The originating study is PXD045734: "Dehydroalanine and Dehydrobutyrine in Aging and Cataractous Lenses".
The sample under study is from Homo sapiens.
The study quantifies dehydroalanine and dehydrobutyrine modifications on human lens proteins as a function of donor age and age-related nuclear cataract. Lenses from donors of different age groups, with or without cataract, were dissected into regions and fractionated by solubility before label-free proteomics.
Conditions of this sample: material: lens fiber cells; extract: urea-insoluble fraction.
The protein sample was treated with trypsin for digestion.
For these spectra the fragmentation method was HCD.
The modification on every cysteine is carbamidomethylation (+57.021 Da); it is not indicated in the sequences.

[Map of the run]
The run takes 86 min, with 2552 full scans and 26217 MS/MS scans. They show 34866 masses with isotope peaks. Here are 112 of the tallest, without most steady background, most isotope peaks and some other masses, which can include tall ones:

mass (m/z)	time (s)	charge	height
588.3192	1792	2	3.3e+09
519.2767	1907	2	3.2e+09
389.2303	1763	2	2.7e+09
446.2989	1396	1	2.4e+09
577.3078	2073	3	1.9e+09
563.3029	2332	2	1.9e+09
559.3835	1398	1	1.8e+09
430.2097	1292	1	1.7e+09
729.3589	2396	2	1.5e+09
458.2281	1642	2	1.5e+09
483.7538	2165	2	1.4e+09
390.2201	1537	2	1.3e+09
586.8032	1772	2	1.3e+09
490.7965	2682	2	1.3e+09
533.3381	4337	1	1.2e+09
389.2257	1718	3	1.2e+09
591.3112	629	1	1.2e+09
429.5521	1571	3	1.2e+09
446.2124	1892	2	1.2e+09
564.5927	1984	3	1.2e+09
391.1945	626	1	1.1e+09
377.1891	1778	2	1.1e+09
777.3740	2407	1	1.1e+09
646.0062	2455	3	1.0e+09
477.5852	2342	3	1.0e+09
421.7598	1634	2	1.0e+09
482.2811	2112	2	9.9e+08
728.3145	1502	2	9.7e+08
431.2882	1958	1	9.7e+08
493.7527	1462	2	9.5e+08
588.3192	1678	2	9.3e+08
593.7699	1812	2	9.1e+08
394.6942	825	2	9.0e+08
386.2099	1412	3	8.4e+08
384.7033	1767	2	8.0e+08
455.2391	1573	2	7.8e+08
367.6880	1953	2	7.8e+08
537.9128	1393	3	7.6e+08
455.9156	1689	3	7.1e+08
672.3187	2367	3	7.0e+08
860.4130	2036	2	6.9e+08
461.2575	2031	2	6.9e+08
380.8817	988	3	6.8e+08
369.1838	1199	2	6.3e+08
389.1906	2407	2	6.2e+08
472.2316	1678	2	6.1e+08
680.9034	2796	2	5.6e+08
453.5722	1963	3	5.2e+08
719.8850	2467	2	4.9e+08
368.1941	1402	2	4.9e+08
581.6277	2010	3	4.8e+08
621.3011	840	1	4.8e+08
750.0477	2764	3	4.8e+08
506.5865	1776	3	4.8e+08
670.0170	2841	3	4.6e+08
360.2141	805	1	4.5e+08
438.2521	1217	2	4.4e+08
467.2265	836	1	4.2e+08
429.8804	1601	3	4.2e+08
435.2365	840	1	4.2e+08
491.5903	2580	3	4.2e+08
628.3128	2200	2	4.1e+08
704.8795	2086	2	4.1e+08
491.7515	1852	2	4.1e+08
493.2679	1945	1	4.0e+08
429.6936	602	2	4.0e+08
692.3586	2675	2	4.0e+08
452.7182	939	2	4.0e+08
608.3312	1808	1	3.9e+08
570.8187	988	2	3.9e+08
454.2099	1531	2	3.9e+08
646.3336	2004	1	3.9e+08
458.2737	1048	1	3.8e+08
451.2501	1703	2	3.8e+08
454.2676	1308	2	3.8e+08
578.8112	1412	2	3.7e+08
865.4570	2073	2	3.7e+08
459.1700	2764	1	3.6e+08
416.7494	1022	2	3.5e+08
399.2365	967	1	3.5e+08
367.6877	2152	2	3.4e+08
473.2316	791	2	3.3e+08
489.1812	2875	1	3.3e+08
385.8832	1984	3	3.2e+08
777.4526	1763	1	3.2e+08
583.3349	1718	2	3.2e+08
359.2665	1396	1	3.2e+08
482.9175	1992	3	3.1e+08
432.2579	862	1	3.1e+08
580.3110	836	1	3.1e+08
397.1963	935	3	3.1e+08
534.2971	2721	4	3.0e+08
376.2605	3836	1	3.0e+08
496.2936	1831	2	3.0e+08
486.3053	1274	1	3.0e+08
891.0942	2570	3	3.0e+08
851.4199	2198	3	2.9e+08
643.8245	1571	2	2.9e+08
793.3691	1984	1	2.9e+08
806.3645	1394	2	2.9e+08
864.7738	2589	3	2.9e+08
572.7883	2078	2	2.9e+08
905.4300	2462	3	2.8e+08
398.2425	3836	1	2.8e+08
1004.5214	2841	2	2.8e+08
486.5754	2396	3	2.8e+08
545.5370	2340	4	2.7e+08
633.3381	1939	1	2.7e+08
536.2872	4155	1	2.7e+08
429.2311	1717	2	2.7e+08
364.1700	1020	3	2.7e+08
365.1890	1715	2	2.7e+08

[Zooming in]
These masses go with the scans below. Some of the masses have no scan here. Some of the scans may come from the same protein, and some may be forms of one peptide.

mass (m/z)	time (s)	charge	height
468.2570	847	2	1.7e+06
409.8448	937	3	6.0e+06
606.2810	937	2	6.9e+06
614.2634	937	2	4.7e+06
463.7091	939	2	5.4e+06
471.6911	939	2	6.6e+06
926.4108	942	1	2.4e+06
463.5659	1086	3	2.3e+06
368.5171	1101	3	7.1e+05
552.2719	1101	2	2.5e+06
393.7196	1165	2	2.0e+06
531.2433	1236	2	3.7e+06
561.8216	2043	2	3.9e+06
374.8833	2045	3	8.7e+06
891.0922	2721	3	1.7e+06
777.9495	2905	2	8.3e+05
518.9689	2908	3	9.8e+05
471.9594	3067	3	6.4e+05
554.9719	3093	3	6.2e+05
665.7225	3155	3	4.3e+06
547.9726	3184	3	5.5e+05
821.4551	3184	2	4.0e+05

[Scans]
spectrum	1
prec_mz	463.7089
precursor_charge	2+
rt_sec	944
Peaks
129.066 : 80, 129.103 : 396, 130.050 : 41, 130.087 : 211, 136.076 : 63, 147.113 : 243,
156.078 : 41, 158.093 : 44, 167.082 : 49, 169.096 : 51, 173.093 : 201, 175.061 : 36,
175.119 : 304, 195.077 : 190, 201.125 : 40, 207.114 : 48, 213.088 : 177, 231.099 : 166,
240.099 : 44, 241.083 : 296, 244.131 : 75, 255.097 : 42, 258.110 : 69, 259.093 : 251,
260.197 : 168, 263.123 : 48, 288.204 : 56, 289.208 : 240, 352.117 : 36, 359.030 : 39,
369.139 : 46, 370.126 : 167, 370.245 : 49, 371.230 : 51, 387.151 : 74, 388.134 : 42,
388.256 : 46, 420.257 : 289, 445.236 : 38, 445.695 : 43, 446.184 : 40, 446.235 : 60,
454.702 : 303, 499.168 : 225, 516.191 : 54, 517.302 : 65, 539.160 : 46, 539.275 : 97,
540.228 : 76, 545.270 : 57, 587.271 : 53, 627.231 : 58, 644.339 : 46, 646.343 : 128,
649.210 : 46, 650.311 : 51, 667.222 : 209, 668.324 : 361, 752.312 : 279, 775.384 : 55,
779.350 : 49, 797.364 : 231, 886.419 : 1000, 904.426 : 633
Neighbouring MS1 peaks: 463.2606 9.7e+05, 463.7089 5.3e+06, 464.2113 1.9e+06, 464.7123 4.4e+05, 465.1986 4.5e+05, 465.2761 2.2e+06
Peak annotations: 147.113 is y1; 260.197 is y2; 388.256 is y3; 539.275 is y4; 668.324 is y5; 797.364 is y6; 259.093 is b2; 388.134 is b3; 539.160 is b4; 667.222 is b5; 129.103 is y1-H2O; 130.087 is y1-NH3; 370.245 is y3-H2O; 371.230 is y3-NH3; 650.311 is y5-H2O; 779.350 is y6-H2O; 241.083 is b2-H2O; 370.126 is b3-H2O; 649.210 is b5-H2O; 231.099 is a2; 454.702 is precursor-H2O²⁺
Proposed sequence: EEEEQLK plus a sodium ion in place of a proton (+21.982 Da), site not determined
Probability correct: 90%
From: Gap junction alpha-3 protein (GJA3, Q9Y6H8) (or a close relative)

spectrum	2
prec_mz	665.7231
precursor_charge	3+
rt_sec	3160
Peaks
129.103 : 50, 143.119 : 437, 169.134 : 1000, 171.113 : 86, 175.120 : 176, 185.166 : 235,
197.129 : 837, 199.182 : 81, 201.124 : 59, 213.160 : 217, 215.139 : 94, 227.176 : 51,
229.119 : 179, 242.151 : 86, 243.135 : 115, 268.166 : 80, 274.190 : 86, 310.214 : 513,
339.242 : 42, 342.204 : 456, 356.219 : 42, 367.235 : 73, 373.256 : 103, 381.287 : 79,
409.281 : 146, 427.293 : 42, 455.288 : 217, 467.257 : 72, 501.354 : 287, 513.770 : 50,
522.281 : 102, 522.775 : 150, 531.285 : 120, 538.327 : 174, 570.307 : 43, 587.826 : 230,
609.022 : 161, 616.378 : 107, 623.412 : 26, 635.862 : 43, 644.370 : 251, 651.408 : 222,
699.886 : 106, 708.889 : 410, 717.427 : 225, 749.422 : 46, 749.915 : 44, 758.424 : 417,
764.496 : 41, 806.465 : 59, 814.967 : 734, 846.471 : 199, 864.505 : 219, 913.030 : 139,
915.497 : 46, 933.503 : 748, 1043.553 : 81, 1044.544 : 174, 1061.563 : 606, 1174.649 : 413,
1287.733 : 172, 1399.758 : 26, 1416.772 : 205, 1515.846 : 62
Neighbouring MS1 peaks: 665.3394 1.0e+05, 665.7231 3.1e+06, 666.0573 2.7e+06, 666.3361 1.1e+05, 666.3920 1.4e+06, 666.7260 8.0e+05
Peak annotations: 175.120 is y1; 274.190 is y2; 373.256 is y3; 501.354 is y4; 616.378 is y5; 717.427 is y6; 846.471 is y7; 933.503 is y8; 467.257 is y8²⁺; 1061.563 is y9; 531.285 is y9²⁺; 1174.649 is y10; 587.826 is y10²⁺; 1287.733 is y11; 644.370 is y11²⁺; 1416.772 is y12; 708.889 is y12²⁺; 1515.846 is y13; 758.424 is y13²⁺; 814.967 is y14²⁺; 864.505 is y15²⁺; 913.030 is y16²⁺; 609.022 is y16³⁺; 171.113 is b2; 268.166 is b3; 367.235 is b4; 915.497 is y8-H2O; 1043.553 is y9-H2O; 1044.544 is y9-NH3; 522.281 is y9-H2O²⁺; 522.775 is y9-NH3²⁺; 635.862 is y11-NH3²⁺; 1399.758 is y12-NH3; 699.886 is y12-H2O²⁺; 749.422 is y13-H2O²⁺; 749.915 is y13-NH3²⁺; 143.119 is a2; 339.242 is a4; 169.134 is int. PV-CO; 185.166 is int. VL-CO; 197.129 is int. PV; 199.182 is int. LL-CO; 201.124 is int. VE-CO; 213.160 is int. VL; 215.139 is int. EL-CO; 227.176 is int. LL; 229.119 is int. VE; 242.151 is int. LQ; 243.135 is int. EL; 310.214 is int. LPV; 342.204 is int. LVE; 356.219 is int. ELL; 409.281 is int. PVLV; 455.288 is int. LVEL; 538.327 is int. PVLVE; 651.408 is int. PVLVEL
Proposed sequence: GLPVLVELLQSETDKVVR
Probability correct: 99%
From: Splicing regulator ARVCF (ARVCF, O00192)

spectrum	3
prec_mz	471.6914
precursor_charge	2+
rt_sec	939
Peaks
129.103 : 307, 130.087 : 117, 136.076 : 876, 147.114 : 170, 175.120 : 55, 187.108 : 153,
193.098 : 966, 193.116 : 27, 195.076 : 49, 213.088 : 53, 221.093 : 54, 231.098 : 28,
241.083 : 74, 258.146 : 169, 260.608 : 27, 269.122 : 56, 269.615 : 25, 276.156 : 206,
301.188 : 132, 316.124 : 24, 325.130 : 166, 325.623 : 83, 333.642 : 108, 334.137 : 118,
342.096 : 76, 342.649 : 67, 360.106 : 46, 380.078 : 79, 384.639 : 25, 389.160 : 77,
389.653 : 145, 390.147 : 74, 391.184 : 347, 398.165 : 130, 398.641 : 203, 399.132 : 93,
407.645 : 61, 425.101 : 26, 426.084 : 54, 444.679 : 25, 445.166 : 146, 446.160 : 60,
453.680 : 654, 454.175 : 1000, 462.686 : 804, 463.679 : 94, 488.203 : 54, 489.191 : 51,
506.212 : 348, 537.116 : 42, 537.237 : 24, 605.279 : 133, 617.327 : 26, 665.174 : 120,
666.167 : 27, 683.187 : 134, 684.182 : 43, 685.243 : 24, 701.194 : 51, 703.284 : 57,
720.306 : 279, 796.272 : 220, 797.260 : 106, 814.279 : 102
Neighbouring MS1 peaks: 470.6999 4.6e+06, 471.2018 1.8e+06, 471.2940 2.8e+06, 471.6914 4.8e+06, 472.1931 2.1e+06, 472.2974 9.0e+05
Peak annotations: 147.114 is y1; 342.649 is y5²⁺; 426.084 is b3; 683.187 is b5; 796.272 is b6; 129.103 is y1-H2O; 130.087 is y1-NH3; 333.642 is y5-H2O²⁺; 334.137 is y5-NH3²⁺; 398.165 is y6-H2O²⁺; 241.083 is b2-H2O; 537.116 is b4-H2O; 665.174 is b5-H2O; 666.167 is b5-NH3; 231.098 is a2; 462.686 is precursor-H2O²⁺; 425.101 is int. E[Cation:Ca]EQ
Proposed sequence: EEEEQLK and a calcium ion in place of two protons (+37.947 Da), position not fixed by the fragments
Probability correct: 90%
From: Gap junction alpha-3 protein (GJA3, Q9Y6H8) (or a close relative)

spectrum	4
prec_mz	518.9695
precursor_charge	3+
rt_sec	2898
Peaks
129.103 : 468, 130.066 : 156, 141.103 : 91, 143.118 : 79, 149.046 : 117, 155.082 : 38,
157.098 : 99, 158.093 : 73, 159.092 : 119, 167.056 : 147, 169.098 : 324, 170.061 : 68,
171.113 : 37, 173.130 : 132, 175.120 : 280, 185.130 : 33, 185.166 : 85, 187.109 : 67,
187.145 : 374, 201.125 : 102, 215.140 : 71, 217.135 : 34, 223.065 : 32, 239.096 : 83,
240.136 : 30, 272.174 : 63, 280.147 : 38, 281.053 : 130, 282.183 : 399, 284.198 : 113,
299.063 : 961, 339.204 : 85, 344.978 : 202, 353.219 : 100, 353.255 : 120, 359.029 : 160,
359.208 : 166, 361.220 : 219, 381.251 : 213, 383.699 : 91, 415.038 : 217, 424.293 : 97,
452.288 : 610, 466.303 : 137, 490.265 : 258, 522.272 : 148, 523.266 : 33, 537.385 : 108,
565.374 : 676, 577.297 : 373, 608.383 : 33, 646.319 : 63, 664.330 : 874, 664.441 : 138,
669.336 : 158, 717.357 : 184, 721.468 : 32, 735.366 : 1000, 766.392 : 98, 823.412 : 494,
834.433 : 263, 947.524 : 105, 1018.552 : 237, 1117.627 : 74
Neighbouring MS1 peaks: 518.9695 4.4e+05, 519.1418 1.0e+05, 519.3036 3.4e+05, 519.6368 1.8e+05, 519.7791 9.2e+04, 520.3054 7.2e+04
Peak annotations: 175.120 is y1; 361.220 is y3; 490.265 is y4; 577.297 is y5; 664.330 is y6; 735.366 is y7; 834.433 is y8; 947.524 is y9; 1018.552 is y10; 1117.627 is y11; 157.098 is b2; 608.383 is b7; 721.468 is b8; 158.093 is y1-NH3; 280.147 is y5-H2O²⁺; 646.319 is y6-H2O; 717.357 is y7-H2O; 129.103 is a2; 282.183 is int. PAL; 284.198 is int. ALV; 381.251 is int. VPAL; 452.288 is int. PALVA; 565.374 is int. PALVAL
Proposed sequence: GVPALVALVASSQ[Deamidated]SVR
Probability correct: 99%
From: Splicing regulator ARVCF (ARVCF, O00192)

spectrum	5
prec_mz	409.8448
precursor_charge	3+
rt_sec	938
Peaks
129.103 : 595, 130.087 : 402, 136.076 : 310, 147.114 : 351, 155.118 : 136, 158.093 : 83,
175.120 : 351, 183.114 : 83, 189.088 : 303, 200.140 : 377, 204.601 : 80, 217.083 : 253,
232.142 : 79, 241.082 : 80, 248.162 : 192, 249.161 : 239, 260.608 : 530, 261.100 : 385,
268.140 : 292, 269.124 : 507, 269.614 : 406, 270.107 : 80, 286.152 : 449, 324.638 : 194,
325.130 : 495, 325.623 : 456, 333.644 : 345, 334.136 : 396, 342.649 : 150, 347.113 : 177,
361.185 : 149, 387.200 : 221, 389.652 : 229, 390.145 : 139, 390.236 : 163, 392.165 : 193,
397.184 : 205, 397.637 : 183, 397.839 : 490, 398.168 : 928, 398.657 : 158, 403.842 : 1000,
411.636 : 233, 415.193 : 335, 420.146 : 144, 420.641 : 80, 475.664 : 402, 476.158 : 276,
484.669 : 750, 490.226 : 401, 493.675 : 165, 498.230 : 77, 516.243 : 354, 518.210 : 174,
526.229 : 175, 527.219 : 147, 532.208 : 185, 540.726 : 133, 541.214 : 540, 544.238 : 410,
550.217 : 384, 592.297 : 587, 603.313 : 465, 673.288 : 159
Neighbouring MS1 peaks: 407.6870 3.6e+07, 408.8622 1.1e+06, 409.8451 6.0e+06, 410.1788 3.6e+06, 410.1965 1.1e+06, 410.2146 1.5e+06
Peak annotations: 147.114 is y1; 342.649 is y5²⁺; 286.152 is b2; 415.193 is b3; 544.238 is b4; 673.288 is b5; 420.641 is b6²⁺; 484.669 is b7²⁺; 541.214 is b8²⁺; 129.103 is y1-H2O; 130.087 is y1-NH3; 269.614 is y4-NH3²⁺; 333.644 is y5-H2O²⁺; 334.136 is y5-NH3²⁺; 398.657 is y6-NH3²⁺; 268.140 is b2-H2O; 269.124 is b2-NH3; 397.184 is b3-H2O; 398.168 is b3-NH3; 526.229 is b4-H2O; 527.219 is b4-NH3; 411.636 is b6-H2O²⁺; 475.664 is b7-H2O²⁺; 476.158 is b7-NH3²⁺; 532.208 is b8-H2O²⁺; 387.200 is a3; 516.243 is a4; 403.842 is precursor-H2O³⁺
Proposed sequence: EREEEEQLK plus a calcium ion in place of two protons (+37.947 Da), site not determined
Probability correct: 90%
From: Gap junction alpha-3 protein (GJA3, Q9Y6H8)

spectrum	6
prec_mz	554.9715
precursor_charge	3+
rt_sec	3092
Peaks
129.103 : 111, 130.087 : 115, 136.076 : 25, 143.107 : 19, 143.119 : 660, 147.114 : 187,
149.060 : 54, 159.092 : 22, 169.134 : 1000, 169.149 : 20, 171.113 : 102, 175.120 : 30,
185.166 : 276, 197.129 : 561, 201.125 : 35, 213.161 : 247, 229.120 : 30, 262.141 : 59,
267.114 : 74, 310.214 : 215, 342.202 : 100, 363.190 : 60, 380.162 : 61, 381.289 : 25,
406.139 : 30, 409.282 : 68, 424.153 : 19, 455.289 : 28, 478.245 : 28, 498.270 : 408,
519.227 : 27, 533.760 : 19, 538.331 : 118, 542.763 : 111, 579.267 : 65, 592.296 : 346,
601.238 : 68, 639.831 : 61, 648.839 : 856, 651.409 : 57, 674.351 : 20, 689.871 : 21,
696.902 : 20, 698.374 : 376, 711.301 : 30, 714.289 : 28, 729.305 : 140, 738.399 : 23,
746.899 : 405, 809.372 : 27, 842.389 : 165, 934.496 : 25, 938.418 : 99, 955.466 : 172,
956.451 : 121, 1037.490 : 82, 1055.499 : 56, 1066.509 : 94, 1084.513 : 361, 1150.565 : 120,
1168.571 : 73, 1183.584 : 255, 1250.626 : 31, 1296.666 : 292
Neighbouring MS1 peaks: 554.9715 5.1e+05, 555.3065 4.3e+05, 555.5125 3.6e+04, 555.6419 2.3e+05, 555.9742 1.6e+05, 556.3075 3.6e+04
Relative to scan 2, this peptide measures about 332.25 Da lighter. The peaks in common include scan 2's b2. Moved by the same mass, divided by the ion's charge: that scan's y8 to 601.238 (y5 here), y9 to 729.305 (y6 here), y10 to 842.389 (y7 here), y11 to 955.466 (y8 here), y11²⁺ to 478.245 (y8²⁺ here).
Peak annotations: 147.114 is y1; 262.141 is y2; 363.190 is y3; 601.238 is y5; 729.305 is y6; 842.389 is y7; 955.466 is y8; 478.245 is y8²⁺; 1084.513 is y9; 542.763 is y9²⁺; 1183.584 is y10; 592.296 is y10²⁺; 1296.666 is y11; 648.839 is y11²⁺; 698.374 is y12²⁺; 746.899 is y13²⁺; 498.270 is y13³⁺; 171.113 is b2; 129.103 is y1-H2O; 130.087 is y1-NH3; 711.301 is y6-H2O; 1066.509 is y9-H2O; 533.760 is y9-H2O²⁺; 639.831 is y11-H2O²⁺; 143.119 is a2; 169.134 is int. PV-CO; 185.166 is int. VL-CO; 197.129 is int. PV; 201.125 is int. VE-CO; 213.161 is int. VL; 229.120 is int. VE; 310.214 is int. LPV; 342.202 is int. LVE; 409.282 is int. PVLV; 455.289 is int. LVEL; 651.409 is int. PVLVEL
Proposed sequence: GLPVLVELLQSETDK and a sodium ion in place of a proton (+21.982 Da), position not fixed by the fragments
Probability correct: 90%
From: Splicing regulator ARVCF (ARVCF, O00192)

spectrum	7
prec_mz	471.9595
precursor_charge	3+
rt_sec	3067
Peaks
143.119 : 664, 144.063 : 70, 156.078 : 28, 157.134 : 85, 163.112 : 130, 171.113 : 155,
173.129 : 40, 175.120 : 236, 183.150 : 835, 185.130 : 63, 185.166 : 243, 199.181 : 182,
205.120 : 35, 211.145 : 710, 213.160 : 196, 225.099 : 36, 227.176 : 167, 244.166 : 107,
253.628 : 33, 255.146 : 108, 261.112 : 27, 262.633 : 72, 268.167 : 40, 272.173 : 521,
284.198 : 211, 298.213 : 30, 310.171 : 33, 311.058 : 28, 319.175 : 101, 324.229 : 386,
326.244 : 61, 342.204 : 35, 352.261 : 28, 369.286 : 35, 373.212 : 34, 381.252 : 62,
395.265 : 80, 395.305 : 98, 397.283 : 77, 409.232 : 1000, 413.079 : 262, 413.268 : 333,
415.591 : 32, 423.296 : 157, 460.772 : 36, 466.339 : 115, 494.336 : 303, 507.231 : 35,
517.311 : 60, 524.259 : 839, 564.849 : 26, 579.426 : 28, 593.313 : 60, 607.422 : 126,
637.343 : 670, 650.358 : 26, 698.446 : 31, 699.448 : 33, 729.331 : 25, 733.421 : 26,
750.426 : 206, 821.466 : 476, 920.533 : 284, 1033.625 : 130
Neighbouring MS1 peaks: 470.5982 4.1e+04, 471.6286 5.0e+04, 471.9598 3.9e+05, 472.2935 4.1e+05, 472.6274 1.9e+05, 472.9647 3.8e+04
Peak annotations: 175.120 is y1; 272.173 is y2; 409.232 is y3; 205.120 is y3²⁺; 524.259 is y4; 262.633 is y4²⁺; 637.343 is y5; 319.175 is y5²⁺; 750.426 is y6; 821.466 is y7; 920.533 is y8; 460.772 is y8²⁺; 1033.625 is y9; 517.311 is y9²⁺; 171.113 is b2; 268.167 is b3; 381.252 is b4; 494.336 is b5; 255.146 is y2-NH3; 507.231 is y4-NH3; 253.628 is y4-H2O²⁺; 310.171 is y5-H2O²⁺; 564.849 is y10-H2O²⁺; 143.119 is a2; 466.339 is a5; 157.134 is int. AL-CO; 183.150 is int. LP-CO; 185.130 is int. AL; 185.166 is int. LV-CO; 199.181 is int. LL-CO; 211.145 is int. LP; 213.160 is int. LV; 227.176 is int. LL; 284.198 is int. LVA; 298.213 is int. ALL; 324.229 is int. LPL; 326.244 is int. LLV; 342.204 is int. LLD; 397.283 is int. LLVA; 423.296 is int. PLLV; 607.422 is int. PLLVAL
Proposed sequence: GLPLLVALLDHPR
Probability correct: 99%
From: Splicing regulator ARVCF (ARVCF, O00192)

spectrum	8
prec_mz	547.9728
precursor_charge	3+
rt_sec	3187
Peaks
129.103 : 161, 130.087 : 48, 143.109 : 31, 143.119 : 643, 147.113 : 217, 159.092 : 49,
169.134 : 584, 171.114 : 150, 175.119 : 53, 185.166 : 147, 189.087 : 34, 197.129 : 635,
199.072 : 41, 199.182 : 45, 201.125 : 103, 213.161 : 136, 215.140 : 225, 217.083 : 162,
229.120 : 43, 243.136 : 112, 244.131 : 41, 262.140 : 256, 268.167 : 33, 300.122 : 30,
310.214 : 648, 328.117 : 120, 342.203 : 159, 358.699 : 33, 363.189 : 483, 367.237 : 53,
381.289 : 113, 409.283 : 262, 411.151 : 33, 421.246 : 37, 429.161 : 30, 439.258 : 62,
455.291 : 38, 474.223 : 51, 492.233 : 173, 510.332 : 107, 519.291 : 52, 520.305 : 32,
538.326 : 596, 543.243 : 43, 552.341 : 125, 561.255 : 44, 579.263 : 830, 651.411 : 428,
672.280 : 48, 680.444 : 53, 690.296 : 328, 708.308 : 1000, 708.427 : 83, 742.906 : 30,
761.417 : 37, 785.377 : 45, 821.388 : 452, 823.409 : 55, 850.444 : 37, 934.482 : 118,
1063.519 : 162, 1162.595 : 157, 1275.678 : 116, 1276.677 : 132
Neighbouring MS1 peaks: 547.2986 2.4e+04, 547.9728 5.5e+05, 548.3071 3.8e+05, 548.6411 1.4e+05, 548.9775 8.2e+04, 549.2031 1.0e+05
Relative to scan 6, the neutral mass is about 21.00 Da lighter. Shared peaks include that scan's b2, y1, y2 and y3. Shifted by that mass: scan 6's y6 to 708.308, y7 to 821.388, y8 to 934.482, y9 to 1063.519, y10 to 1162.595.
Peak annotations: 147.113 is y1; 262.140 is y2; 363.189 is y3; 492.233 is y4; 579.263 is y5; 708.308 is y6; 821.388 is y7; 934.482 is y8; 1063.519 is y9; 1162.595 is y10; 1275.678 is y11; 171.114 is b2; 268.167 is b3; 367.237 is b4; 708.427 is b7; 129.103 is y1-H2O; 130.087 is y1-NH3; 244.131 is y2-H2O; 474.223 is y4-H2O; 561.255 is y5-H2O; 690.296 is y6-H2O; 143.119 is a2; 169.134 is int. PV-CO; 185.166 is int. VL-CO; 189.087 is int. Q[Deamidated]S-CO; 197.129 is int. PV; 199.072 is int. Q[Deamidated]S-H2O; 201.125 is int. VE-CO; 213.161 is int. VL; 215.140 is int. EL-CO; 217.083 is int. Q[Deamidated]S; 229.120 is int. VE; 243.136 is int. EL; 310.214 is int. LPV; 342.203 is int. LVE; 409.283 is int. PVLV; 455.291 is int. LVEL; 538.326 is int. PVLVE; 651.411 is int. PVLVEL; 1276.677 is y11 isotope
Proposed sequence: GLPVLVELLQ[Deamidated]SETDK
Probability correct: 99%
From: Splicing regulator ARVCF (ARVCF, O00192)

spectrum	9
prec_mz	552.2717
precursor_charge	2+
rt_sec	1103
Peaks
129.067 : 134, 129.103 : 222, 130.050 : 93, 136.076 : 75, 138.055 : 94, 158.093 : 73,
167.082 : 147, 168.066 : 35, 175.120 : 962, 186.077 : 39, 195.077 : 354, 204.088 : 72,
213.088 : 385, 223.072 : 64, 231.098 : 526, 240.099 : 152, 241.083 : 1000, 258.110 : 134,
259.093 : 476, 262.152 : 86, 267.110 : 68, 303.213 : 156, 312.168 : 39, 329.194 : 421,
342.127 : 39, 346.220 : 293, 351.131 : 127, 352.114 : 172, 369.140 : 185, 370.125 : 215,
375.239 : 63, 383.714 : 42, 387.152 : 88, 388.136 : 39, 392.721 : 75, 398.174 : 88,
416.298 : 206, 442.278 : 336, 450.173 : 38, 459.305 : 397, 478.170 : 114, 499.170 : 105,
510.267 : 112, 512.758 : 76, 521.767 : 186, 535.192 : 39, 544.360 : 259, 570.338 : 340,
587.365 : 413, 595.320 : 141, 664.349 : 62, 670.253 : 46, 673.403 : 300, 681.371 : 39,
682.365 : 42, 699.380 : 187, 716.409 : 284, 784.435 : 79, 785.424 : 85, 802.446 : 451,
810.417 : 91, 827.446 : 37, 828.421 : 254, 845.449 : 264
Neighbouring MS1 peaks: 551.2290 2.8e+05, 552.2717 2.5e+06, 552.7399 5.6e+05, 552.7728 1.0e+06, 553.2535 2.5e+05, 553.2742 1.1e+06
Relative to scan 1, the neutral mass is about 177.13 Da heavier. The peaks in common include scan 1's b2 and b3. Shifted by that mass: that scan's y4 to 716.409 (y5 here), y5 to 845.449 (y6 here).
Peak annotations: 175.120 is y1; 346.220 is y2; 459.305 is y3; 587.365 is y4; 716.409 is y5; 845.449 is y6; 259.093 is b2; 388.136 is b3; 158.093 is y1-NH3; 329.194 is y2-NH3; 442.278 is y3-NH3; 570.338 is y4-NH3; 699.380 is y5-NH3; 827.446 is y6-H2O; 828.421 is y6-NH3; 241.083 is b2-H2O; 370.125 is b3-H2O; 499.170 is b4-H2O; 231.098 is a2; 240.099 is int. EQ-H2O; 258.110 is int. EQ; 369.140 is int. EEQ-H2O; 387.152 is int. EEQ
Proposed sequence: EEEEQLK[Carbamyl]R
Probability correct: 90%
From: Gap junction alpha-3 protein (GJA3, Q9Y6H8)

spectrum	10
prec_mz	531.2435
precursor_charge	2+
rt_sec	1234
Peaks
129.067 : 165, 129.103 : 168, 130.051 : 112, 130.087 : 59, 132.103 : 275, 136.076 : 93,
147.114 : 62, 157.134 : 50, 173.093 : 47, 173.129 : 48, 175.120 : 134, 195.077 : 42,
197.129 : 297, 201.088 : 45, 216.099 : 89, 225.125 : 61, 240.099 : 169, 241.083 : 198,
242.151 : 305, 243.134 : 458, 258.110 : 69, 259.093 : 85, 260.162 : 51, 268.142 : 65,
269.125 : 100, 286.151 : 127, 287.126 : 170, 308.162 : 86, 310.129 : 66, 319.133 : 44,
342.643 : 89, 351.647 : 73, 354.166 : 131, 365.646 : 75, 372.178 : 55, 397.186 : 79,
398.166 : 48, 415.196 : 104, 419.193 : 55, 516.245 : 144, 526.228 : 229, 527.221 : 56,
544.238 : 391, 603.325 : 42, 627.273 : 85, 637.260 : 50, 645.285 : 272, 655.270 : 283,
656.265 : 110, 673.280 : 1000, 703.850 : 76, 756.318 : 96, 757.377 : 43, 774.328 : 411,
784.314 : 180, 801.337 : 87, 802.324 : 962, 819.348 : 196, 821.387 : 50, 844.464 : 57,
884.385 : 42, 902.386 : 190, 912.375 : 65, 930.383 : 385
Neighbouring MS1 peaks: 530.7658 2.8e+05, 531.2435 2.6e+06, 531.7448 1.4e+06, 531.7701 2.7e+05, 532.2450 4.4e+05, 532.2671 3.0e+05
Relative to scan 5, the neutral mass is about 166.04 Da lighter. Recurring here: that scan's b2, b3, b4 and b5.
Peak annotations: 132.103 is y1; 260.162 is y2; 286.151 is b2; 415.196 is b3; 544.238 is b4; 673.280 is b5; 802.324 is b6; 930.383 is b7; 242.151 is y2-H2O; 243.134 is y2-NH3; 372.178 is y3-NH3; 268.142 is b2-H2O; 269.125 is b2-NH3; 397.186 is b3-H2O; 398.166 is b3-NH3; 526.228 is b4-H2O; 655.270 is b5-H2O; 784.314 is b6-H2O; 912.375 is b7-H2O; 516.245 is a4; 645.285 is a5; 774.328 is a6; 902.386 is a7; 240.099 is int. EQ-H2O; 241.083 is int. EE-H2O; 258.110 is int. EQ; 259.093 is int. EE
Proposed sequence: EREEEEQL
Probability correct: 99%
From: Gap junction alpha-3 protein (GJA3, Q9Y6H8)

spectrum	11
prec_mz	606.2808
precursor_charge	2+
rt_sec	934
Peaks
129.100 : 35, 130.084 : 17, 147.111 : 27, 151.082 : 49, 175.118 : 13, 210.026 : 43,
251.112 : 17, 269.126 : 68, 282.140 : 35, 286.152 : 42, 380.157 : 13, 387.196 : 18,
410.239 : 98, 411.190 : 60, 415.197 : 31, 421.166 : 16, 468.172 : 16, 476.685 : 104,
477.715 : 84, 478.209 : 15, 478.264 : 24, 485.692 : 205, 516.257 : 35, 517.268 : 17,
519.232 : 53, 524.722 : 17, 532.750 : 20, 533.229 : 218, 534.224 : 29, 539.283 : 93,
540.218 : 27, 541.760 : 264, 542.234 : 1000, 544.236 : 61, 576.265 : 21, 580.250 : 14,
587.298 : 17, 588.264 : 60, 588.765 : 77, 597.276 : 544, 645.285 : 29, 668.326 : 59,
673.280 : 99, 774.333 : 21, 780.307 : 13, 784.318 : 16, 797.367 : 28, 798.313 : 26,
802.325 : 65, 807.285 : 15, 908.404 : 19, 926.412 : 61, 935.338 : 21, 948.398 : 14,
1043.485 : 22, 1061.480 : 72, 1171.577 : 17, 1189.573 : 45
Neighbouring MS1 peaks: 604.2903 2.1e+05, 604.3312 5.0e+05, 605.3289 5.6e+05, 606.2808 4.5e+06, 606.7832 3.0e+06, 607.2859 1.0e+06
Peak annotations: -
Proposed sequence: not identified

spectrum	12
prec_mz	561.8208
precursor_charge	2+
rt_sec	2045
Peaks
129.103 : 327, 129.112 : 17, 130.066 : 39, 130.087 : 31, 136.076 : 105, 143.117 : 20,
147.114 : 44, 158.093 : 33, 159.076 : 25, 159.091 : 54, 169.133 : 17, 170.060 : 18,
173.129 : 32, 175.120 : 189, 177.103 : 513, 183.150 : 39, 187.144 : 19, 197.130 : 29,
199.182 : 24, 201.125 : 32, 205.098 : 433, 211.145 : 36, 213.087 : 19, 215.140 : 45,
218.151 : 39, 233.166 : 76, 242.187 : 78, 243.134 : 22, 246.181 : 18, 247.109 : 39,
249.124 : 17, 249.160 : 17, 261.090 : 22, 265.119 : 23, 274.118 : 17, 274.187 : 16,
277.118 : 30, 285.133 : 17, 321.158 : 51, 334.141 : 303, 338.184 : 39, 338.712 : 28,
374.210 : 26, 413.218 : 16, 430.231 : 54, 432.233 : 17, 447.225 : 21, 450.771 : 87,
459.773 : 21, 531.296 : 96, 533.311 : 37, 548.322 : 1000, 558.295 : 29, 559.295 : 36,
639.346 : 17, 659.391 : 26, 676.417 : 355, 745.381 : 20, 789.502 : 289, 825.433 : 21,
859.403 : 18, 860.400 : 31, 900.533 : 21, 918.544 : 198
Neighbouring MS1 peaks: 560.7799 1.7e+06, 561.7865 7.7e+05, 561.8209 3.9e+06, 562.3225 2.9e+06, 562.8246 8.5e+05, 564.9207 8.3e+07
Peak annotations: 175.120 is y1; 338.184 is y2; 548.322 is y4; 676.417 is y5; 338.712 is y5²⁺; 789.502 is y6; 918.544 is y7; 459.773 is y7²⁺; 533.311 is y8²⁺; 205.098 is b2; 334.141 is b3; 447.225 is b4; 158.093 is y1-NH3; 321.158 is y2-NH3; 531.296 is y4-NH3; 659.391 is y5-NH3; 900.533 is y7-H2O; 450.771 is y7-H2O²⁺; 558.295 is b5-NH3; 177.103 is a2; 183.150 is int. PL-CO; 211.145 is int. PL; 215.140 is int. EL-CO; 242.187 is int. LK; 243.134 is int. EL; 249.124 is int. FE-CO; 277.118 is int. FE; 374.210 is int. PLY; 129.112 is immonium R; 136.076 is immonium Y
Proposed sequence: GFELKPLYR
Probability correct: 99%
From: Gap junction alpha-3 protein (GJA3, Q9Y6H8)

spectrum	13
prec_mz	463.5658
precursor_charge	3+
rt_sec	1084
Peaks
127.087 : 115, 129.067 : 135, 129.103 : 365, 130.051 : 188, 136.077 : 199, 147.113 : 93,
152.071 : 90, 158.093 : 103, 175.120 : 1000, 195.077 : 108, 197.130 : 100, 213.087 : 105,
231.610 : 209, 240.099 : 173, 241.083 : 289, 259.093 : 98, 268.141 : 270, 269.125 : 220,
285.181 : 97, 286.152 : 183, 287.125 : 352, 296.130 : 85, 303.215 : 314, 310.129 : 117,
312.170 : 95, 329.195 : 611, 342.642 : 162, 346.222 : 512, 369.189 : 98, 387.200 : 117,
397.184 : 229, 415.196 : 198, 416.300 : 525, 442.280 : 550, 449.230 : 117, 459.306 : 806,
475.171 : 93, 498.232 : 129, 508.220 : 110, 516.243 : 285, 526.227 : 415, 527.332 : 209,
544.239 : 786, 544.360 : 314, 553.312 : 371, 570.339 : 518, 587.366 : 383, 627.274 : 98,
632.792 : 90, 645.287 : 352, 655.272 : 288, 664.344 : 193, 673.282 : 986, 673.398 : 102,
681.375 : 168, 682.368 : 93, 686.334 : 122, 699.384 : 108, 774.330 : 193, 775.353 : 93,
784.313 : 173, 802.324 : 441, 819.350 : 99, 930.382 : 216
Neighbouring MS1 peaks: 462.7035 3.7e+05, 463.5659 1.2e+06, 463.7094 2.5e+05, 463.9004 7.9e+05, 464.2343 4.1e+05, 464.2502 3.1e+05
Compared with scan 9, this peptide measures about 285.15 Da heavier. Shared peaks include that scan's y1, y2, y3 and y4. Shifted by that mass: that scan's b2 to 544.239 (b4 here), b3 to 673.282 (b5 here).
Peak annotations: 175.120 is y1; 346.222 is y2; 459.306 is y3; 587.366 is y4; 286.152 is b2; 415.196 is b3; 544.239 is b4; 673.282 is b5; 802.324 is b6; 930.382 is b7; 158.093 is y1-NH3; 329.195 is y2-NH3; 442.280 is y3-NH3; 570.339 is y4-NH3; 699.384 is y5-NH3; 268.141 is b2-H2O; 269.125 is b2-NH3; 397.184 is b3-H2O; 526.227 is b4-H2O; 655.272 is b5-H2O; 784.313 is b6-H2O; 387.200 is a3; 516.243 is a4; 645.287 is a5; 774.330 is a6; 241.083 is int. EE-H2O; 259.093 is int. EE
Proposed sequence: EREEEEQLK[Carbamyl]R
Probability correct: 90%
From: Gap junction alpha-3 protein (GJA3, Q9Y6H8)

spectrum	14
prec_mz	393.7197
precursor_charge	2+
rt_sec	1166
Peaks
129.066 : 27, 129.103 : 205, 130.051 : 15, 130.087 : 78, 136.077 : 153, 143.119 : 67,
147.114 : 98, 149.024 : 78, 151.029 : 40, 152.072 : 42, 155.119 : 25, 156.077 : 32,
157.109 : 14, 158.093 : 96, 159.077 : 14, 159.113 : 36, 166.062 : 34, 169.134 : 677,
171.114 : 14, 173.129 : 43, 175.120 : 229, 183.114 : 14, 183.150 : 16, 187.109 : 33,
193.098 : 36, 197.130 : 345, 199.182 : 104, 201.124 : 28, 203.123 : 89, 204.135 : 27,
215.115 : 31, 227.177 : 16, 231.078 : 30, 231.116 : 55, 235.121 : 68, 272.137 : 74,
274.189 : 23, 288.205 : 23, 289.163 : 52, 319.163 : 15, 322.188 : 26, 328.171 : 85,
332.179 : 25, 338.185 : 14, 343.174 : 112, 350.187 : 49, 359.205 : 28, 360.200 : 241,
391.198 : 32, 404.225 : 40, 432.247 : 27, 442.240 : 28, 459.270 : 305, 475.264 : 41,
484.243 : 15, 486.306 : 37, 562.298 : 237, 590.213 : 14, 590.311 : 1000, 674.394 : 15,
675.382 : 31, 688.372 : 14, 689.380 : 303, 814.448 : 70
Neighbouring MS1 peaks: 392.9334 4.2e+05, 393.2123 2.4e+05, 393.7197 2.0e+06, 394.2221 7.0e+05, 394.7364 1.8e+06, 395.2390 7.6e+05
Peak annotations: 175.120 is y1; 289.163 is y3; 360.200 is y4; 459.270 is y5; 590.311 is y6; 689.380 is y7; 197.130 is b2; 328.171 is b3; 157.109 is y1-H2O; 158.093 is y1-NH3; 215.115 is y2-NH3; 272.137 is y3-NH3; 343.174 is y4-NH3; 442.240 is y5-NH3; 169.134 is a2; 129.066 is int. AG; 143.119 is int. VA-CO; 171.114 is int. VA; 203.123 is int. VM-CO; 231.116 is int. VM
Proposed sequence: PVMVAGGR
Probability correct: 99%
From: Flotillin-1 (FLOT1, O75955)

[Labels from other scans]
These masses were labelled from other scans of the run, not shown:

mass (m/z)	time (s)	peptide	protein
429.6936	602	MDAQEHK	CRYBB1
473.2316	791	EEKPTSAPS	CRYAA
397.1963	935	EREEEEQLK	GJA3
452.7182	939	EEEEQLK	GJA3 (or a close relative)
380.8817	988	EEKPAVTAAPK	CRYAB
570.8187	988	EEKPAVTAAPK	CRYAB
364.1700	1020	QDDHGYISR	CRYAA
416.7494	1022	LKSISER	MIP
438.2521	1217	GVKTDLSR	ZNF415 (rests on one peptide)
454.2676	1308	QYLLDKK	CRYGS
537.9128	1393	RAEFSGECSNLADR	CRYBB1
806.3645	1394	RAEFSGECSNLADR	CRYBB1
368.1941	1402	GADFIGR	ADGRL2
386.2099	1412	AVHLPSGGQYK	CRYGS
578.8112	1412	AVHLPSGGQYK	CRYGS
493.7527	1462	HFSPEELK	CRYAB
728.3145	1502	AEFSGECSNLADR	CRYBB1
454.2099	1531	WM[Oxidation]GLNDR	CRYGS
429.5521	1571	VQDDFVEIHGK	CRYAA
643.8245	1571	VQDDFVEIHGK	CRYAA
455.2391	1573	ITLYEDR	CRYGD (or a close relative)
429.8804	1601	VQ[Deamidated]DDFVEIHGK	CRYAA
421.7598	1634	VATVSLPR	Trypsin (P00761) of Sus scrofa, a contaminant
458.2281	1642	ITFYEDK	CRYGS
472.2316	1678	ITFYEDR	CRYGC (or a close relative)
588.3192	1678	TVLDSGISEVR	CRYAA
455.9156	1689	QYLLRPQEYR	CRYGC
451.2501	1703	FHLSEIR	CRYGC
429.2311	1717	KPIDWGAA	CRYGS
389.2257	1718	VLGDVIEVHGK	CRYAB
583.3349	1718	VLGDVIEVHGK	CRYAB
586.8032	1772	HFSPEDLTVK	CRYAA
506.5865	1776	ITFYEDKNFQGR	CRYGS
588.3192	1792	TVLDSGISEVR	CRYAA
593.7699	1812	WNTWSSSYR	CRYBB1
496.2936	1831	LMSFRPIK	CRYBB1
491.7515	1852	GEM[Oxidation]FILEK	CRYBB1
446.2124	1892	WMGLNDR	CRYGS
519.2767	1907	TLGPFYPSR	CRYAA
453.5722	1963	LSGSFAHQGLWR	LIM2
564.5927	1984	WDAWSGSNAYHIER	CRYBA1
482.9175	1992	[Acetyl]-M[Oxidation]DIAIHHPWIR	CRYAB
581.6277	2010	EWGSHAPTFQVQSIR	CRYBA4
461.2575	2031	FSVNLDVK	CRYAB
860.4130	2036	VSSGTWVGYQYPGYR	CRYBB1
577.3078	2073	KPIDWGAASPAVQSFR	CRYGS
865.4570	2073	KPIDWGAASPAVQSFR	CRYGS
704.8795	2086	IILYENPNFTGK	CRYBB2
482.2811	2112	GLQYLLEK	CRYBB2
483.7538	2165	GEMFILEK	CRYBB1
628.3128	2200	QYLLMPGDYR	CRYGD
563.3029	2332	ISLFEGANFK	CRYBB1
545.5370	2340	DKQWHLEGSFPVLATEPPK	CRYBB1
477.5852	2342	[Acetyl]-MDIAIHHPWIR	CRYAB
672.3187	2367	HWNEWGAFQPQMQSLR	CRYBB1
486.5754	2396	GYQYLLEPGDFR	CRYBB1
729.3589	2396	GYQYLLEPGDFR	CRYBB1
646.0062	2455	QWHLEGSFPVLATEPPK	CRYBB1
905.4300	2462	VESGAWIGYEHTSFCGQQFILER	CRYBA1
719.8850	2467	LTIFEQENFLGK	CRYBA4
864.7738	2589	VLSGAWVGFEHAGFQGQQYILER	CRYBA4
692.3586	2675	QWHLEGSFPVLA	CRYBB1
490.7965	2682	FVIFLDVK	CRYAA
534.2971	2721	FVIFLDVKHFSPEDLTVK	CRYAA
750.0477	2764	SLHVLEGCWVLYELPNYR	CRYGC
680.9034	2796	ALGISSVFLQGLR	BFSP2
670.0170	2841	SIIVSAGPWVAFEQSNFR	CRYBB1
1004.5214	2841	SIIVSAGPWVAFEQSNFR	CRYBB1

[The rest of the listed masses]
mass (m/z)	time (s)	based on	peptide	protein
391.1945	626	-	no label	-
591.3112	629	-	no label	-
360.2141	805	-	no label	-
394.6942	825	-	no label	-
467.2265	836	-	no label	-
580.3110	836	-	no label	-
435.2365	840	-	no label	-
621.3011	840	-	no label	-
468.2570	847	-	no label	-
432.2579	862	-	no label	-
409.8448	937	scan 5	EREEEEQLK with a calcium ion in place of two protons (+37.947 Da); the site is not settled	GJA3
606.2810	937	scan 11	no label	-
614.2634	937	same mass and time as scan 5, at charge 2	EREEEEQLK, carrying a calcium ion in place of two protons (+37.947 Da) at an undetermined site	GJA3
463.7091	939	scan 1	EEEEQLK with a sodium ion in place of a proton (+21.982 Da) (unlocalised)	GJA3 (or a close relative)
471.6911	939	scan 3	EEEEQLK plus a calcium ion in place of two protons (+37.947 Da), site not determined	GJA3 (or a close relative)
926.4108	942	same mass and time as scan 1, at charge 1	EEEEQLK and a sodium ion in place of a proton (+21.982 Da), position not fixed by the fragments	GJA3 (or a close relative)
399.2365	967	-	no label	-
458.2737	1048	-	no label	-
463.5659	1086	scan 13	EREEEEQLK[Carbamyl]R	GJA3
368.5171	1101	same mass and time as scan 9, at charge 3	EEEEQLK[Carbamyl]R	GJA3
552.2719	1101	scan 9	EEEEQLK[Carbamyl]R	GJA3
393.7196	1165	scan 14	PVMVAGGR	FLOT1
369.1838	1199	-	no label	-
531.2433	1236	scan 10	EREEEEQL	GJA3
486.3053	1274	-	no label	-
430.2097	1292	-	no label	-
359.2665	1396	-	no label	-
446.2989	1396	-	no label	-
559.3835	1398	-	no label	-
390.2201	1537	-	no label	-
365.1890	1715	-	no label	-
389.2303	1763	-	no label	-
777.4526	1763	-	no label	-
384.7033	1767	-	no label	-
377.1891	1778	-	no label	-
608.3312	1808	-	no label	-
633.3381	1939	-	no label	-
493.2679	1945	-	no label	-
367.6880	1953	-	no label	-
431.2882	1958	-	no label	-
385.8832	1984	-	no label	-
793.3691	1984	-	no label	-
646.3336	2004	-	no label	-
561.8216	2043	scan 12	GFELKPLYR	GJA3
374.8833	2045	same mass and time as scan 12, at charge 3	GFELKPLYR	GJA3
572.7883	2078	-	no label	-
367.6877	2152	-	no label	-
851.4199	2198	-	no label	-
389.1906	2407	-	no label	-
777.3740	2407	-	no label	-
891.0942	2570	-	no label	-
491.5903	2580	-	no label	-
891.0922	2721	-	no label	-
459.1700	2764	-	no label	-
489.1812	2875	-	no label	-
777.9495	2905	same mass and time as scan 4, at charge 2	GVPALVALVASSQ[Deamidated]SVR	ARVCF
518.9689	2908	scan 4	GVPALVALVASSQ[Deamidated]SVR	ARVCF
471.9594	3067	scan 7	GLPLLVALLDHPR	ARVCF
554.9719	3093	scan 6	GLPVLVELLQSETDK + a sodium ion in place of a proton (+21.982 Da) (site open)	ARVCF
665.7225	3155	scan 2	GLPVLVELLQSETDKVVR	ARVCF
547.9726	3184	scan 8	GLPVLVELLQ[Deamidated]SETDK	ARVCF
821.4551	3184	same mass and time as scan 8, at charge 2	GLPVLVELLQ[Deamidated]SETDK	ARVCF
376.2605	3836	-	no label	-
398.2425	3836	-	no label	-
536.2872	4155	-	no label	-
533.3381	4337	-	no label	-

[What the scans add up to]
- Scans 1, 3, 5, 9, 10, 12 and 13: 6 peptides of Gap junction alpha-3 protein (GJA3, Q9Y6H8). These scans cover residues 108-117 and 172-180 of its 435 residues. 1 of the peptides could also come from a close relative.
- Scans 2, 4, 6, 7 and 8: 4 peptides of Splicing regulator ARVCF (ARVCF, O00192). These scans cover residues 401-413, 710-727 and 802-817 of its 962 residues.